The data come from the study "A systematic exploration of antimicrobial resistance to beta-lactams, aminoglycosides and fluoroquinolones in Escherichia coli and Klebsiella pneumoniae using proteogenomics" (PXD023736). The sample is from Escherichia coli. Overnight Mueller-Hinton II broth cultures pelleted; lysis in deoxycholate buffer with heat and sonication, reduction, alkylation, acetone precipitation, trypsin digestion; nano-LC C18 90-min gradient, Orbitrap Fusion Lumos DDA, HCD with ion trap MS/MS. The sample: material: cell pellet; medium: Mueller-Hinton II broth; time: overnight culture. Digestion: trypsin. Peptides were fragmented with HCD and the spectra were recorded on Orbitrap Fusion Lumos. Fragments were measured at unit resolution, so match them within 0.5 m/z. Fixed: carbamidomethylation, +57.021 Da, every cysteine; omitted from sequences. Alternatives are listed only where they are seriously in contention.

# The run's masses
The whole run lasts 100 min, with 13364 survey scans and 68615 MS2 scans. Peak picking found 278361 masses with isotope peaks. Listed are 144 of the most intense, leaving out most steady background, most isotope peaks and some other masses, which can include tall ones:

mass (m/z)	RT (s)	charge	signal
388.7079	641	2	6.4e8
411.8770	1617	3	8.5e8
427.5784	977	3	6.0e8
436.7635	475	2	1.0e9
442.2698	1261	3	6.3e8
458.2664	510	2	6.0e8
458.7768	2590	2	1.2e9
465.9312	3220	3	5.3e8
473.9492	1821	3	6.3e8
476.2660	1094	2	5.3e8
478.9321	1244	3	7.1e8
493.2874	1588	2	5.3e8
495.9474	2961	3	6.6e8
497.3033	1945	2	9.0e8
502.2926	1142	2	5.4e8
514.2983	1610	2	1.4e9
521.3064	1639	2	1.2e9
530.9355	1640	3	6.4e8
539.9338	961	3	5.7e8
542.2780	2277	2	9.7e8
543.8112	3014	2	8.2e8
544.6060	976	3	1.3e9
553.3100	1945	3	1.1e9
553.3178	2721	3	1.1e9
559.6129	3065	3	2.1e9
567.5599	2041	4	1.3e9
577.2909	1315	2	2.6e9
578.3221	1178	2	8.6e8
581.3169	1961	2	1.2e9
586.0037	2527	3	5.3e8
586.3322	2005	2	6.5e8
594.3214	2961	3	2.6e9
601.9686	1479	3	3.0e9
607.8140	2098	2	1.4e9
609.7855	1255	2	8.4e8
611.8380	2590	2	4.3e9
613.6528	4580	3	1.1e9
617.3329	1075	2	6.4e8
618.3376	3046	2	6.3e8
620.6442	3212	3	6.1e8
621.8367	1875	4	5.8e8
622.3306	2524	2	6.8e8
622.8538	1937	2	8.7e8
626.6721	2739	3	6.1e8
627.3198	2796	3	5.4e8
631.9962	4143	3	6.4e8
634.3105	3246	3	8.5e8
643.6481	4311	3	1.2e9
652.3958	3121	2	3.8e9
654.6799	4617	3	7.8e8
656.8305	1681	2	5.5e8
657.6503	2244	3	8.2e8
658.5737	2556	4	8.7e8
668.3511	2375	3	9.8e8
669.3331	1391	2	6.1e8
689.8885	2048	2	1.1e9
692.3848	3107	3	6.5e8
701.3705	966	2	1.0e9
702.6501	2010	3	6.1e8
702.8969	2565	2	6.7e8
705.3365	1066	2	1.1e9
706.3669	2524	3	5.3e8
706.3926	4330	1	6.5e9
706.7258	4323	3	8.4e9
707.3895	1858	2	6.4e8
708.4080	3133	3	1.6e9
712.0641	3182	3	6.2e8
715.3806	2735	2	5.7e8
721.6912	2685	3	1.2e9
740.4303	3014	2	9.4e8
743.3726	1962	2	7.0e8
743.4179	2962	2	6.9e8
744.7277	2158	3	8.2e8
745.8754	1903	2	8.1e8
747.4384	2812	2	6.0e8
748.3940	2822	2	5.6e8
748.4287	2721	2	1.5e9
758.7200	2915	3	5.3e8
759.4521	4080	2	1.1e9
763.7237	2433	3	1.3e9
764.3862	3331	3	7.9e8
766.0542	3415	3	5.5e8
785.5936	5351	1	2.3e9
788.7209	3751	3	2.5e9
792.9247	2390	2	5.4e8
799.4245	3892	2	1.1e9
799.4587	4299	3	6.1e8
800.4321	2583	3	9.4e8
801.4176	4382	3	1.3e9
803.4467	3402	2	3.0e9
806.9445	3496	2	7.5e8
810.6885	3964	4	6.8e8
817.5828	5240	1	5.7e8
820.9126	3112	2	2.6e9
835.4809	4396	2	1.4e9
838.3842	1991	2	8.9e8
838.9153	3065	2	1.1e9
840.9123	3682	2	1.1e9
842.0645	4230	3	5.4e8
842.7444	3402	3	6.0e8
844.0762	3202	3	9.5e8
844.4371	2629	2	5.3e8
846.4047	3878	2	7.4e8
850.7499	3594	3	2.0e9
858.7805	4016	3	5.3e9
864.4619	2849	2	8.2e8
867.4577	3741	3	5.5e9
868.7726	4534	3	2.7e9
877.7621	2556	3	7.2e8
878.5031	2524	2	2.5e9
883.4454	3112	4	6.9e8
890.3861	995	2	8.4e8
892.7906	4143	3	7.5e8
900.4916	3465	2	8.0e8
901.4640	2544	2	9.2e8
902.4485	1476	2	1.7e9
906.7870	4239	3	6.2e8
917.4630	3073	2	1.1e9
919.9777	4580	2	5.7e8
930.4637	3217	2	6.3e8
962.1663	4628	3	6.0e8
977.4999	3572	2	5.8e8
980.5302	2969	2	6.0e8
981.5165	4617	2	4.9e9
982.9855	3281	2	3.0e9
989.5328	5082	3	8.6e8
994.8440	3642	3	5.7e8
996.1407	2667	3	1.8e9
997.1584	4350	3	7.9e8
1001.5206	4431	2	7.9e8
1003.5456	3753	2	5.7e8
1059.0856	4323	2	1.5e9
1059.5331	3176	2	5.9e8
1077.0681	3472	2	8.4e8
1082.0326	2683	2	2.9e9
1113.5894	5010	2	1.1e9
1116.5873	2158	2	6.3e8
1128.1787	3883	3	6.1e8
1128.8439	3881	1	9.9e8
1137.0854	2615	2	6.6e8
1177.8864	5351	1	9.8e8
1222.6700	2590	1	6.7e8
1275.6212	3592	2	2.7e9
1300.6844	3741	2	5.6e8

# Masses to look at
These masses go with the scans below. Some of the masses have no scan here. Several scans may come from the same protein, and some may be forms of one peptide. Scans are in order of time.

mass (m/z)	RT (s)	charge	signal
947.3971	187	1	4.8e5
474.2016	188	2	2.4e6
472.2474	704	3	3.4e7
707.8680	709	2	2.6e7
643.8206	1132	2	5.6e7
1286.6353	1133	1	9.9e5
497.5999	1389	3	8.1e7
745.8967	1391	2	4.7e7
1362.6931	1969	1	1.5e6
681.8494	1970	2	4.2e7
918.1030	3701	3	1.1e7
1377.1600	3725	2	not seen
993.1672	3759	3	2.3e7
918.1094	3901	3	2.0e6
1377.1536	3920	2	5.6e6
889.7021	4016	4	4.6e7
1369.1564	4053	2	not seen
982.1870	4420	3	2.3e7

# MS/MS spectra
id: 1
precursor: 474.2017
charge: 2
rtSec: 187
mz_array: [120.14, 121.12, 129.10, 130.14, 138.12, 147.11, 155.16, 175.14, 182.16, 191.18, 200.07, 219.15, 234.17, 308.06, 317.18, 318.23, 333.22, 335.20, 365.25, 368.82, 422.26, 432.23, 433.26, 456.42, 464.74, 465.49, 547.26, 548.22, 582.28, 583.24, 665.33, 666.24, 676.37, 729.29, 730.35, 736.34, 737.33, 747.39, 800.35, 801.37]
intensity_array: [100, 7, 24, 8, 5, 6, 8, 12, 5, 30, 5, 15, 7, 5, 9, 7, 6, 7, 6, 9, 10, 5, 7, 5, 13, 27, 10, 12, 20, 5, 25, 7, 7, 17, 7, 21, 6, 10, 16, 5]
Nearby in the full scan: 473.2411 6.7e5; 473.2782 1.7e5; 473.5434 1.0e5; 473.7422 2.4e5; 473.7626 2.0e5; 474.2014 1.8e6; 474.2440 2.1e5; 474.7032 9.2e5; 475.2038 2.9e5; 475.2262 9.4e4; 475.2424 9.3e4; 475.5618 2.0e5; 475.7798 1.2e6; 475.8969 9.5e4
Identified fragments: 129.10 [y1-H2O], 147.11 [y1], 191.18 [a2], 219.15 [b2], 234.17 [y2], 317.18 [y3-H2O], 335.20 [y3], 365.25 [y6 2+], 422.26 [y4], 465.49 [precursor-H2O 2+], 582.28 [y5], 583.24 [y5 isotope], 729.29 [y6], 730.35 [y6 isotope], 800.35 [y7]
Suggested sequence: FAM(+15.99)CSTSK
Match confidence: firm
Source protein: Beta-lactamase (blaCTX-M-15, A0A348AW30)

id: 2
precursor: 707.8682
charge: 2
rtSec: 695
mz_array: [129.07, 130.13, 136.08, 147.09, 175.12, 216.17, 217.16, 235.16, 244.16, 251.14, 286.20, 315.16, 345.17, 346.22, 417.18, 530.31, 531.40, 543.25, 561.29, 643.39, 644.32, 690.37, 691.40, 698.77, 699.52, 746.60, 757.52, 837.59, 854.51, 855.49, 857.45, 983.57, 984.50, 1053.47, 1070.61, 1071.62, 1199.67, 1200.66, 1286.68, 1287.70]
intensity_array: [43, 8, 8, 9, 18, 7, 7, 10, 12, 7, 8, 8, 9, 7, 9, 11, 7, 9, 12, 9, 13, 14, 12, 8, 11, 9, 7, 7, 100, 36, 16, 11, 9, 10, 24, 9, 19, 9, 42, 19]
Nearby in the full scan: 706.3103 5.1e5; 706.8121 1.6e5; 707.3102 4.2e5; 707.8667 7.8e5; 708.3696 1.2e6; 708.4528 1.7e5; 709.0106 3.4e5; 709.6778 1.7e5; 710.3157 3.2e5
Identified fragments: 175.12 [y1], 216.17 [b2], 286.20 [y2-NH3], 345.17 [b3], 417.18 [y3], 530.31 [y4], 543.25 [b5-H2O], 561.29 [b5], 643.39 [y5], 644.32 [y11 2+], 698.77 [precursor-H2O 2+], 757.52 [y6], 837.59 [y7-NH3], 854.51 [y7], 855.49 [y7 isotope], 857.45 [a8], 983.57 [y8], 1053.47 [y9-NH3], 1070.61 [y9], 1071.62 [y9 isotope], 1199.67 [y10], 1200.66 [y10 isotope], 1286.68 [y11], 1287.70 [y11 isotope]
Suggested sequence: KSESEPNLLNQR
Match confidence: firm
Source protein: Beta-lactamase (blaCTX-M-15, A0A348AW30)

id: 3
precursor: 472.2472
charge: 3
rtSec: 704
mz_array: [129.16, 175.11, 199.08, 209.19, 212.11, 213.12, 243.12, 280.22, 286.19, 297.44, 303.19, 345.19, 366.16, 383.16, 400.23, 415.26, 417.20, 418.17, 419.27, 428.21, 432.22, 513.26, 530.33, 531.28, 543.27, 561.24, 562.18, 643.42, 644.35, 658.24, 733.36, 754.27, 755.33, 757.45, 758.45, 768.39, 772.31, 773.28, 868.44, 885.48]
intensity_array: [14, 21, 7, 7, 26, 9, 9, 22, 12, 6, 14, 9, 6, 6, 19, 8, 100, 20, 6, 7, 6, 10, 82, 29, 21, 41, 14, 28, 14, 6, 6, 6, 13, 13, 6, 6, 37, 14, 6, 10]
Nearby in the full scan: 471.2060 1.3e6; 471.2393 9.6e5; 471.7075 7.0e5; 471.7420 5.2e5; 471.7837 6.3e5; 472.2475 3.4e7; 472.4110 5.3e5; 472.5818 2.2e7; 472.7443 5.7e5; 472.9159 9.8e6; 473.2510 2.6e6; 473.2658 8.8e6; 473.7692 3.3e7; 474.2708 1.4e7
The same neutral mass as scan 2, at another charge and at about the same time. The peaks in common include that scan's b3, b5, y1, y3, y4, y5 and y6.
Identified fragments: 175.11 [y1], 199.08 [b2-NH3], 209.19 [y3 2+], 286.19 [y2-NH3], 303.19 [y2], 345.19 [b3], 400.23 [y3-NH3], 415.26 [b4-NH3], 417.20 [y3], 418.17 [y3 isotope], 432.22 [b4], 513.26 [y4-NH3], 530.33 [y4], 531.28 [y4 isotope], 543.27 [b5-H2O], 561.24 [b5], 562.18 [b5 isotope], 643.42 [y5], 644.35 [y5 isotope], 658.24 [b6], 754.27 [b7-H2O], 755.33 [b7-NH3], 757.45 [y6], 758.45 [y6 isotope], 772.31 [b7], 773.28 [b7 isotope], 868.44 [b8-NH3], 885.48 [b8]
Suggested sequence: KSESEPNLLNQR
Match confidence: firm
Source protein: Beta-lactamase (blaCTX-M-15, A0A348AW30)

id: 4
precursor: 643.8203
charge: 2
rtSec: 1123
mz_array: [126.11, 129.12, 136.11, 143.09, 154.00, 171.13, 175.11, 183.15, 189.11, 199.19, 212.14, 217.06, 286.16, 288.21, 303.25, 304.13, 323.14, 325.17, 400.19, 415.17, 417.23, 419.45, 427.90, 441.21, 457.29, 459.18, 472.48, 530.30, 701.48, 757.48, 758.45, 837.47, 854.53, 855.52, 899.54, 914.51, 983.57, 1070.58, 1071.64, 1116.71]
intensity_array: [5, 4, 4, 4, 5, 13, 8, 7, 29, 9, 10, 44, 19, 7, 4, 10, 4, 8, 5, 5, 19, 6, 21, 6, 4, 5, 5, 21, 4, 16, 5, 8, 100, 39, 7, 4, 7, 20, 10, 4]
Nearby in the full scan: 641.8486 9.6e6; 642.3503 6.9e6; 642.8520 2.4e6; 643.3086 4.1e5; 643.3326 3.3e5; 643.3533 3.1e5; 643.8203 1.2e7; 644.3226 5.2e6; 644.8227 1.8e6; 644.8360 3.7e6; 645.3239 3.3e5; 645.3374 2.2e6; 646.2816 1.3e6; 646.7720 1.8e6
Relative to scan 3, the neutral mass is about 128.09 Da lighter. Recurring here: scan 3's y1, y2, y3, y4 and y6. Shifted by that mass: that scan's b3 to 217.06 (b2 here), b4 to 304.13 (b3 here).
Identified fragments: 175.11 [y1], 189.11 [a2], 199.19 [b2-H2O], 217.06 [b2], 286.16 [b3-H2O or y2-NH3], 303.25 [y2], 304.13 [b3], 400.19 [y3-NH3], 415.17 [b4-H2O], 417.23 [y3], 427.90 [y7 2+], 530.30 [y4], 757.48 [y6], 758.45 [y6 isotope], 837.47 [y7-NH3], 854.53 [y7], 855.52 [y7 isotope], 983.57 [y8], 1070.58 [y9], 1071.64 [y9 isotope]
Suggested sequence: SESEPNLLNQR
Match confidence: firm
Source protein: Beta-lactamase (blaCTX-M-15, A0A348AW30)

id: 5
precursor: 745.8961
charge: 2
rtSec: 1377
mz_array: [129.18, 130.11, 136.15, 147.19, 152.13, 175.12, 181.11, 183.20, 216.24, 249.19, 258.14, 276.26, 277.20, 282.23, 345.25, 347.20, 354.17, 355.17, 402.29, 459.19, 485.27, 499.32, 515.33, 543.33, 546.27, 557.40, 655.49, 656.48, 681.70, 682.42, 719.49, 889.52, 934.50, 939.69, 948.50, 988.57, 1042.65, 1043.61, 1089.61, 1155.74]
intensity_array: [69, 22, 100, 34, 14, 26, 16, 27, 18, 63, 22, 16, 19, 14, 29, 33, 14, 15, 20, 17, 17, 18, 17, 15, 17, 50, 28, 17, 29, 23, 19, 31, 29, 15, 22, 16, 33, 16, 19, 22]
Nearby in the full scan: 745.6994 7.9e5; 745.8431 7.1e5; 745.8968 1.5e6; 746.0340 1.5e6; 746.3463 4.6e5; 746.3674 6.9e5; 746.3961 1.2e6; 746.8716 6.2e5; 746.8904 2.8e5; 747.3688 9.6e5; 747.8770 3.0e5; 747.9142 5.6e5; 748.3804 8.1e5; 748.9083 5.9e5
Identified fragments: 129.18 [y1-H2O], 136.15 [immonium Y], 147.19 [y1], 216.24 [b2], 258.14 [y2-H2O], 276.26 [y2], 347.20 [y3], 515.33 [a5], 543.33 [b5], 557.40 [y5], 934.50 [b8], 948.50 [y8]
Suggested sequence: KSDLVNYNPIAEK
Match confidence: firm
Source protein: Beta-lactamase (blaCTX-M-15, A0A348AW30)

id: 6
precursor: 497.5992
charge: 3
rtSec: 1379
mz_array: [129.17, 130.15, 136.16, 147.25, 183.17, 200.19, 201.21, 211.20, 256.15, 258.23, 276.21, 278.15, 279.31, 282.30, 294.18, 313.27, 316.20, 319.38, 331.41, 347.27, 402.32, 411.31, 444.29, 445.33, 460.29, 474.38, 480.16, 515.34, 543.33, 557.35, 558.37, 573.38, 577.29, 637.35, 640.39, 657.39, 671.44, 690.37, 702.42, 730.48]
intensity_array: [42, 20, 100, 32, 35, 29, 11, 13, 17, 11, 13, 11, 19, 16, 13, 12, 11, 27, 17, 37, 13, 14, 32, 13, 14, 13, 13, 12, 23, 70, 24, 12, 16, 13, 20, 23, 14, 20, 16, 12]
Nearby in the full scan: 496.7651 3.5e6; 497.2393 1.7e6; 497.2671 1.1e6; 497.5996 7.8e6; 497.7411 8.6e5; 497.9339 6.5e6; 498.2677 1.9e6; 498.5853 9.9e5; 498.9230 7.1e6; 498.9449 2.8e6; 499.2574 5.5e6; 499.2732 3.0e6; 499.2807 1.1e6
Same neutral mass as scan 5, in a different charge state and at about the same time. Recurring here: scan 5's b5, y1, y2, y3 and y5.
Identified fragments: 129.17 [y1-H2O], 136.16 [immonium Y], 147.25 [y1], 258.23 [y2-H2O], 276.21 [y2], 279.31 [y5 2+], 347.27 [y3], 444.29 [b4], 445.33 [b4 isotope], 460.29 [y4], 515.34 [a5 or y9-H2O 2+], 543.33 [b5], 557.35 [y5], 558.37 [y5 isotope], 657.39 [b6], 671.44 [y6]
Suggested sequence: KSDLVNYNPIAEK
Match confidence: firm
Source protein: Beta-lactamase (blaCTX-M-15, A0A348AW30)

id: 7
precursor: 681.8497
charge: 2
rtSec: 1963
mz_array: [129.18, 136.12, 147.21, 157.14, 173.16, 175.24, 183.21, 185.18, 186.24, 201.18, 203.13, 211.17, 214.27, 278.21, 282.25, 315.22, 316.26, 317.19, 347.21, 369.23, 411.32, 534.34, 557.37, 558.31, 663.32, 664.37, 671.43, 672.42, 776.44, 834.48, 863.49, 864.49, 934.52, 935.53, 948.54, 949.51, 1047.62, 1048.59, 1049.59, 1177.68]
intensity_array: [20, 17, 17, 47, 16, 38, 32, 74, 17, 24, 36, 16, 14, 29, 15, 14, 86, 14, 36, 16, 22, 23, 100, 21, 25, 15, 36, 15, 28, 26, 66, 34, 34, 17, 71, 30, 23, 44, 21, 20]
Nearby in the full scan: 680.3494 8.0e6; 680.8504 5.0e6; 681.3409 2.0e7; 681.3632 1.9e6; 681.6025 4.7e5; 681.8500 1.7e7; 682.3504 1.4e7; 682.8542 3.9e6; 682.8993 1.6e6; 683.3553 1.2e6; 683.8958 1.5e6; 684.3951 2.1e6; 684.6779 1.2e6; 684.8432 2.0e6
Against scan 6, this peptide measures about 128.09 Da lighter. Recurring here: that scan's y1, y3, y5 and y6. Moved by the same mass: that scan's b4 to 316.26 (b3 here).
Identified fragments: 129.18 [y1-H2O], 136.12 [immonium Y], 147.21 [y1], 175.24 [a2], 185.18 [b2-H2O], 203.13 [b2], 316.26 [b3], 347.21 [y3], 557.37 [y5], 558.31 [y5 isotope], 671.43 [y6], 672.42 [y6 isotope], 834.48 [y7], 948.54 [y8], 949.51 [y8 isotope], 1047.62 [y9]
Suggested sequence: SDLVNYNPIAEK
Match confidence: firm
Source protein: Beta-lactamase (blaCTX-M-15, A0A348AW30)

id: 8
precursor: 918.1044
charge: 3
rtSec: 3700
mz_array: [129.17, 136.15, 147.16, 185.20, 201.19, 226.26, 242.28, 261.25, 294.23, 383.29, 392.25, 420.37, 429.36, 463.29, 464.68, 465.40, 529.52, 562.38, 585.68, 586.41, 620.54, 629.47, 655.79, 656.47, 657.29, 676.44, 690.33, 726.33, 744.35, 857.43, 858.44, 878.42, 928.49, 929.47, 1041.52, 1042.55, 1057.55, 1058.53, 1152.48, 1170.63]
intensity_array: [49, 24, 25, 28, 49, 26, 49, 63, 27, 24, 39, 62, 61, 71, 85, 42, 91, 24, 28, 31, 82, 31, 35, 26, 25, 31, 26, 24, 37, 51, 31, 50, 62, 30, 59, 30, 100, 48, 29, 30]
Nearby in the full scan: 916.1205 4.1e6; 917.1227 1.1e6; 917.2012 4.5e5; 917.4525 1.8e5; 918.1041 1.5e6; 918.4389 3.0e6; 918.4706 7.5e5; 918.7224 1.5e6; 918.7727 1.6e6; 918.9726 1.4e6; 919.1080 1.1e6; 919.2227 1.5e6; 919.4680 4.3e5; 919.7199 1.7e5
Identified fragments: 129.17 [y1-H2O], 136.15 [immonium Y], 147.16 [y1], 261.25 [y2], 392.25 [y3], 429.36 [b8 2+], 463.29 [y4], 464.68 [b9 2+], 529.52 [b10 2+], 562.38 [y5], 585.68 [b11 2+ or y10 2+], 629.47 [b12 2+], 676.44 [y6], 726.33 [b7-H2O], 744.35 [b7], 857.43 [b8], 858.44 [b8 isotope], 878.42 [y8], 928.49 [b9], 929.47 [b9 isotope], 1041.52 [y9], 1042.55 [y9 isotope], 1057.55 [b10], 1058.53 [b10 isotope], 1152.48 [y10-NH3 or b11-H2O], 1170.63 [b11]
Suggested sequence: HVN(+0.98)GTM(+15.99)SLAELSAAALQYSDNVAMNK
Match confidence: good
Source protein: Beta-lactamase (blaCTX-M-15, A0A348AW30)

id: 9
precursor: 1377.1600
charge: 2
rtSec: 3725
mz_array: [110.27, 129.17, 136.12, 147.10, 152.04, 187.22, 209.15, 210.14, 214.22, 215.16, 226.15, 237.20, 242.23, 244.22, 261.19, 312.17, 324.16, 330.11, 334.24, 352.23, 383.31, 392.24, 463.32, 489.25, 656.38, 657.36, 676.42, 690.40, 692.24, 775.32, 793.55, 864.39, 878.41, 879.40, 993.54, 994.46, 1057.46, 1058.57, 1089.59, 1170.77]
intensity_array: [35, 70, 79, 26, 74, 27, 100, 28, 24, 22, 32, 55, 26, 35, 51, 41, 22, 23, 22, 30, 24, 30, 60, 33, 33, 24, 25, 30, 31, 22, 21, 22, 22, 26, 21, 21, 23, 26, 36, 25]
Identified fragments: 129.17 [y1-H2O], 136.12 [immonium Y], 147.10 [y1], 209.15 [a2], 237.20 [b2], 244.22 [y2-NH3], 261.19 [y2], 324.16 [a3], 334.24 [b3-H2O], 352.23 [b3], 392.24 [y3], 463.32 [y4], 657.36 [b6], 676.42 [y6], 878.41 [y8], 1057.46 [b10], 1170.77 [b11]
Suggested sequence: HVN(+0.98)GTM(+15.99)SLAELSAAALQYSDNVAMNK selected as M+1
Match confidence: good
Source protein: Beta-lactamase (blaCTX-M-15, A0A348AW30)

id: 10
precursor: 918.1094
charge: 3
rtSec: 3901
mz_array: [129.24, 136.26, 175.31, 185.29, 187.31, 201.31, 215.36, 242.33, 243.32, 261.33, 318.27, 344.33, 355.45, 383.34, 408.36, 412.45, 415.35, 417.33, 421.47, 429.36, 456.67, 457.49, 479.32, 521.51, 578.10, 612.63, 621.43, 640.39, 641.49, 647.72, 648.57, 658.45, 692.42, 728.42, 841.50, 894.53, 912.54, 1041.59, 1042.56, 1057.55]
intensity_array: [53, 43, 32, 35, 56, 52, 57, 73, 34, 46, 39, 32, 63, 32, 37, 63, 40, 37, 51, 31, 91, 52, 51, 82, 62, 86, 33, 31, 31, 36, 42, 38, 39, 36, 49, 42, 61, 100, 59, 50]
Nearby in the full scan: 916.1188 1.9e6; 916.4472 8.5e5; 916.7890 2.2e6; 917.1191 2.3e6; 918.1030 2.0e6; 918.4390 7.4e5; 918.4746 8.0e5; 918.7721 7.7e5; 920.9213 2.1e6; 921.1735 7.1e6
Identified fragments: 129.24 [y1-H2O], 136.26 [immonium Y], 261.33 [y2], 408.36 [y3], 421.47 [b8 2+], 479.32 [y4], 521.51 [b10 2+], 578.10 [b11 2+], 621.43 [b12 2+], 692.42 [y6], 728.42 [b7], 841.50 [b8], 894.53 [y8], 1041.59 [b10], 1042.56 [b10 isotope], 1057.55 [y9]
Suggested sequence: HVN(+0.98)GTMSLAELSAAALQYSDNVAM(+15.99)NK
Match confidence: fair
Source protein: Beta-lactamase (blaCTX-M-15, A0A348AW30), if the peptide is right

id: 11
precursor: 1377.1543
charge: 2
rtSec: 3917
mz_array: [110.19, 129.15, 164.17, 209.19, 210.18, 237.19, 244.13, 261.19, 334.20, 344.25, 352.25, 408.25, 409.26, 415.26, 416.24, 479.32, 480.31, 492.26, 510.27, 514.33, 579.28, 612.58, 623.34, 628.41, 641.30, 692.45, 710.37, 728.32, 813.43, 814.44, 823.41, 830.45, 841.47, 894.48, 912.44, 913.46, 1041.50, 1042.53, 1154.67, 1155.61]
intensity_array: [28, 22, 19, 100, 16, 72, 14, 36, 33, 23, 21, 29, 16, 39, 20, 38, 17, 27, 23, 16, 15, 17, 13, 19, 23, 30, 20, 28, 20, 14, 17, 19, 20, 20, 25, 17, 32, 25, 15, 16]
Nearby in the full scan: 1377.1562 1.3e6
Identified fragments: 129.15 [y1-H2O], 209.19 [a2], 237.19 [b2], 244.13 [y2-NH3], 261.19 [y2], 334.20 [b3-H2O], 352.25 [b3], 408.25 [y3], 409.26 [b4], 479.32 [y4], 492.26 [b5-H2O], 510.27 [b5], 623.34 [b6-H2O], 641.30 [b6], 692.45 [y6], 710.37 [b7-H2O], 728.32 [b7], 813.43 [a8], 823.41 [b8-H2O], 841.47 [b8], 894.48 [y8 or b9-H2O], 912.44 [b9], 913.46 [b9 isotope], 1041.50 [b10], 1042.53 [b10 isotope], 1154.67 [b11]
Suggested sequence: HVN(+0.98)GTMSLAELSAAALQYSDNVAM(+15.99)NK selected as M+1
Match confidence: tentative
Source protein: Beta-lactamase (blaCTX-M-15, A0A348AW30), if the peptide is right

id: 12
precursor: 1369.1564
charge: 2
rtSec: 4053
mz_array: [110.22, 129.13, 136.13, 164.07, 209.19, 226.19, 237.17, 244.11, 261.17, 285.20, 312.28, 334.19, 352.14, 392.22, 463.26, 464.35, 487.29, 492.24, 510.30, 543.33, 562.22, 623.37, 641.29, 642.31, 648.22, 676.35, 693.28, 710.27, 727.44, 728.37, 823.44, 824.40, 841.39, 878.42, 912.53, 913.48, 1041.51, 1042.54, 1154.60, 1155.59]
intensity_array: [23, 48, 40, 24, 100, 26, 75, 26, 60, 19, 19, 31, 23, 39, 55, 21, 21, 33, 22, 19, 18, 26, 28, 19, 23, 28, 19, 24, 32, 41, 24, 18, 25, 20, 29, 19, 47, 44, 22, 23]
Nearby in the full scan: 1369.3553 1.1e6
Identified fragments: 129.13 [y1-H2O], 136.13 [immonium Y], 209.19 [a2], 237.17 [b2], 244.11 [y2-NH3], 261.17 [y2], 334.19 [b3-H2O], 352.14 [b3], 392.22 [y3], 463.26 [y4], 464.35 [y4 isotope], 492.24 [b5-H2O], 510.30 [b5], 562.22 [y5], 623.37 [b6-H2O], 641.29 [b6], 676.35 [y6], 710.27 [b7-H2O], 728.37 [b7], 823.44 [b8-H2O], 841.39 [b8], 878.42 [y8], 912.53 [b9], 913.48 [b9 isotope], 1041.51 [y9 or b10], 1154.60 [b11], 1155.59 [y22-H2O 2+]
Suggested sequence: HVN(+0.98)GTMSLAELSAAALQYSDNVAMNK selected as M+1
Match confidence: good
Source protein: Beta-lactamase (blaCTX-M-15, A0A348AW30)

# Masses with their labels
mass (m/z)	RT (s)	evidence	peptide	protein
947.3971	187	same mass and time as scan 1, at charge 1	FAM(+15.99)CSTSK	blaCTX-M-15
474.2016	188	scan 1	FAM(+15.99)CSTSK	blaCTX-M-15
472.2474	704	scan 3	KSESEPNLLNQR	blaCTX-M-15
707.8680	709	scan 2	KSESEPNLLNQR	blaCTX-M-15
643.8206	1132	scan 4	SESEPNLLNQR	blaCTX-M-15
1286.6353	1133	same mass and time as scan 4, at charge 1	SESEPNLLNQR	blaCTX-M-15
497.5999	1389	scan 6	KSDLVNYNPIAEK	blaCTX-M-15
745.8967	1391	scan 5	KSDLVNYNPIAEK	blaCTX-M-15
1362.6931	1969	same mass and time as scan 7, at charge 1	SDLVNYNPIAEK	blaCTX-M-15
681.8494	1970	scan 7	SDLVNYNPIAEK	blaCTX-M-15
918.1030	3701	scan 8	HVN(+0.98)GTM(+15.99)SLAELSAAALQYSDNVAMNK	blaCTX-M-15
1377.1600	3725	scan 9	HVN(+0.98)GTM(+15.99)SLAELSAAALQYSDNVAMNK selected as M+1	blaCTX-M-15
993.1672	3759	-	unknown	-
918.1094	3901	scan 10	HVN(+0.98)GTMSLAELSAAALQYSDNVAM(+15.99)NK (uncertain)	blaCTX-M-15, if the peptide is right
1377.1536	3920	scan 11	HVN(+0.98)GTMSLAELSAAALQYSDNVAM(+15.99)NK selected as M+1 (uncertain)	blaCTX-M-15, if the peptide is right
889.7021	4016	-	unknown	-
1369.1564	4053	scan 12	HVN(+0.98)GTMSLAELSAAALQYSDNVAMNK selected as M+1	blaCTX-M-15
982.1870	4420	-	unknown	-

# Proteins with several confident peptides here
- Scans 1, 2, 3, 4, 5, 6, 7, 8, 9 and 12: 6 peptides of Beta-lactamase (blaCTX-M-15, A0A348AW30). These scans cover residues 69-76, 86-97 and 102-140 of its 291 residues. Scans 10 and 11 may belong here too.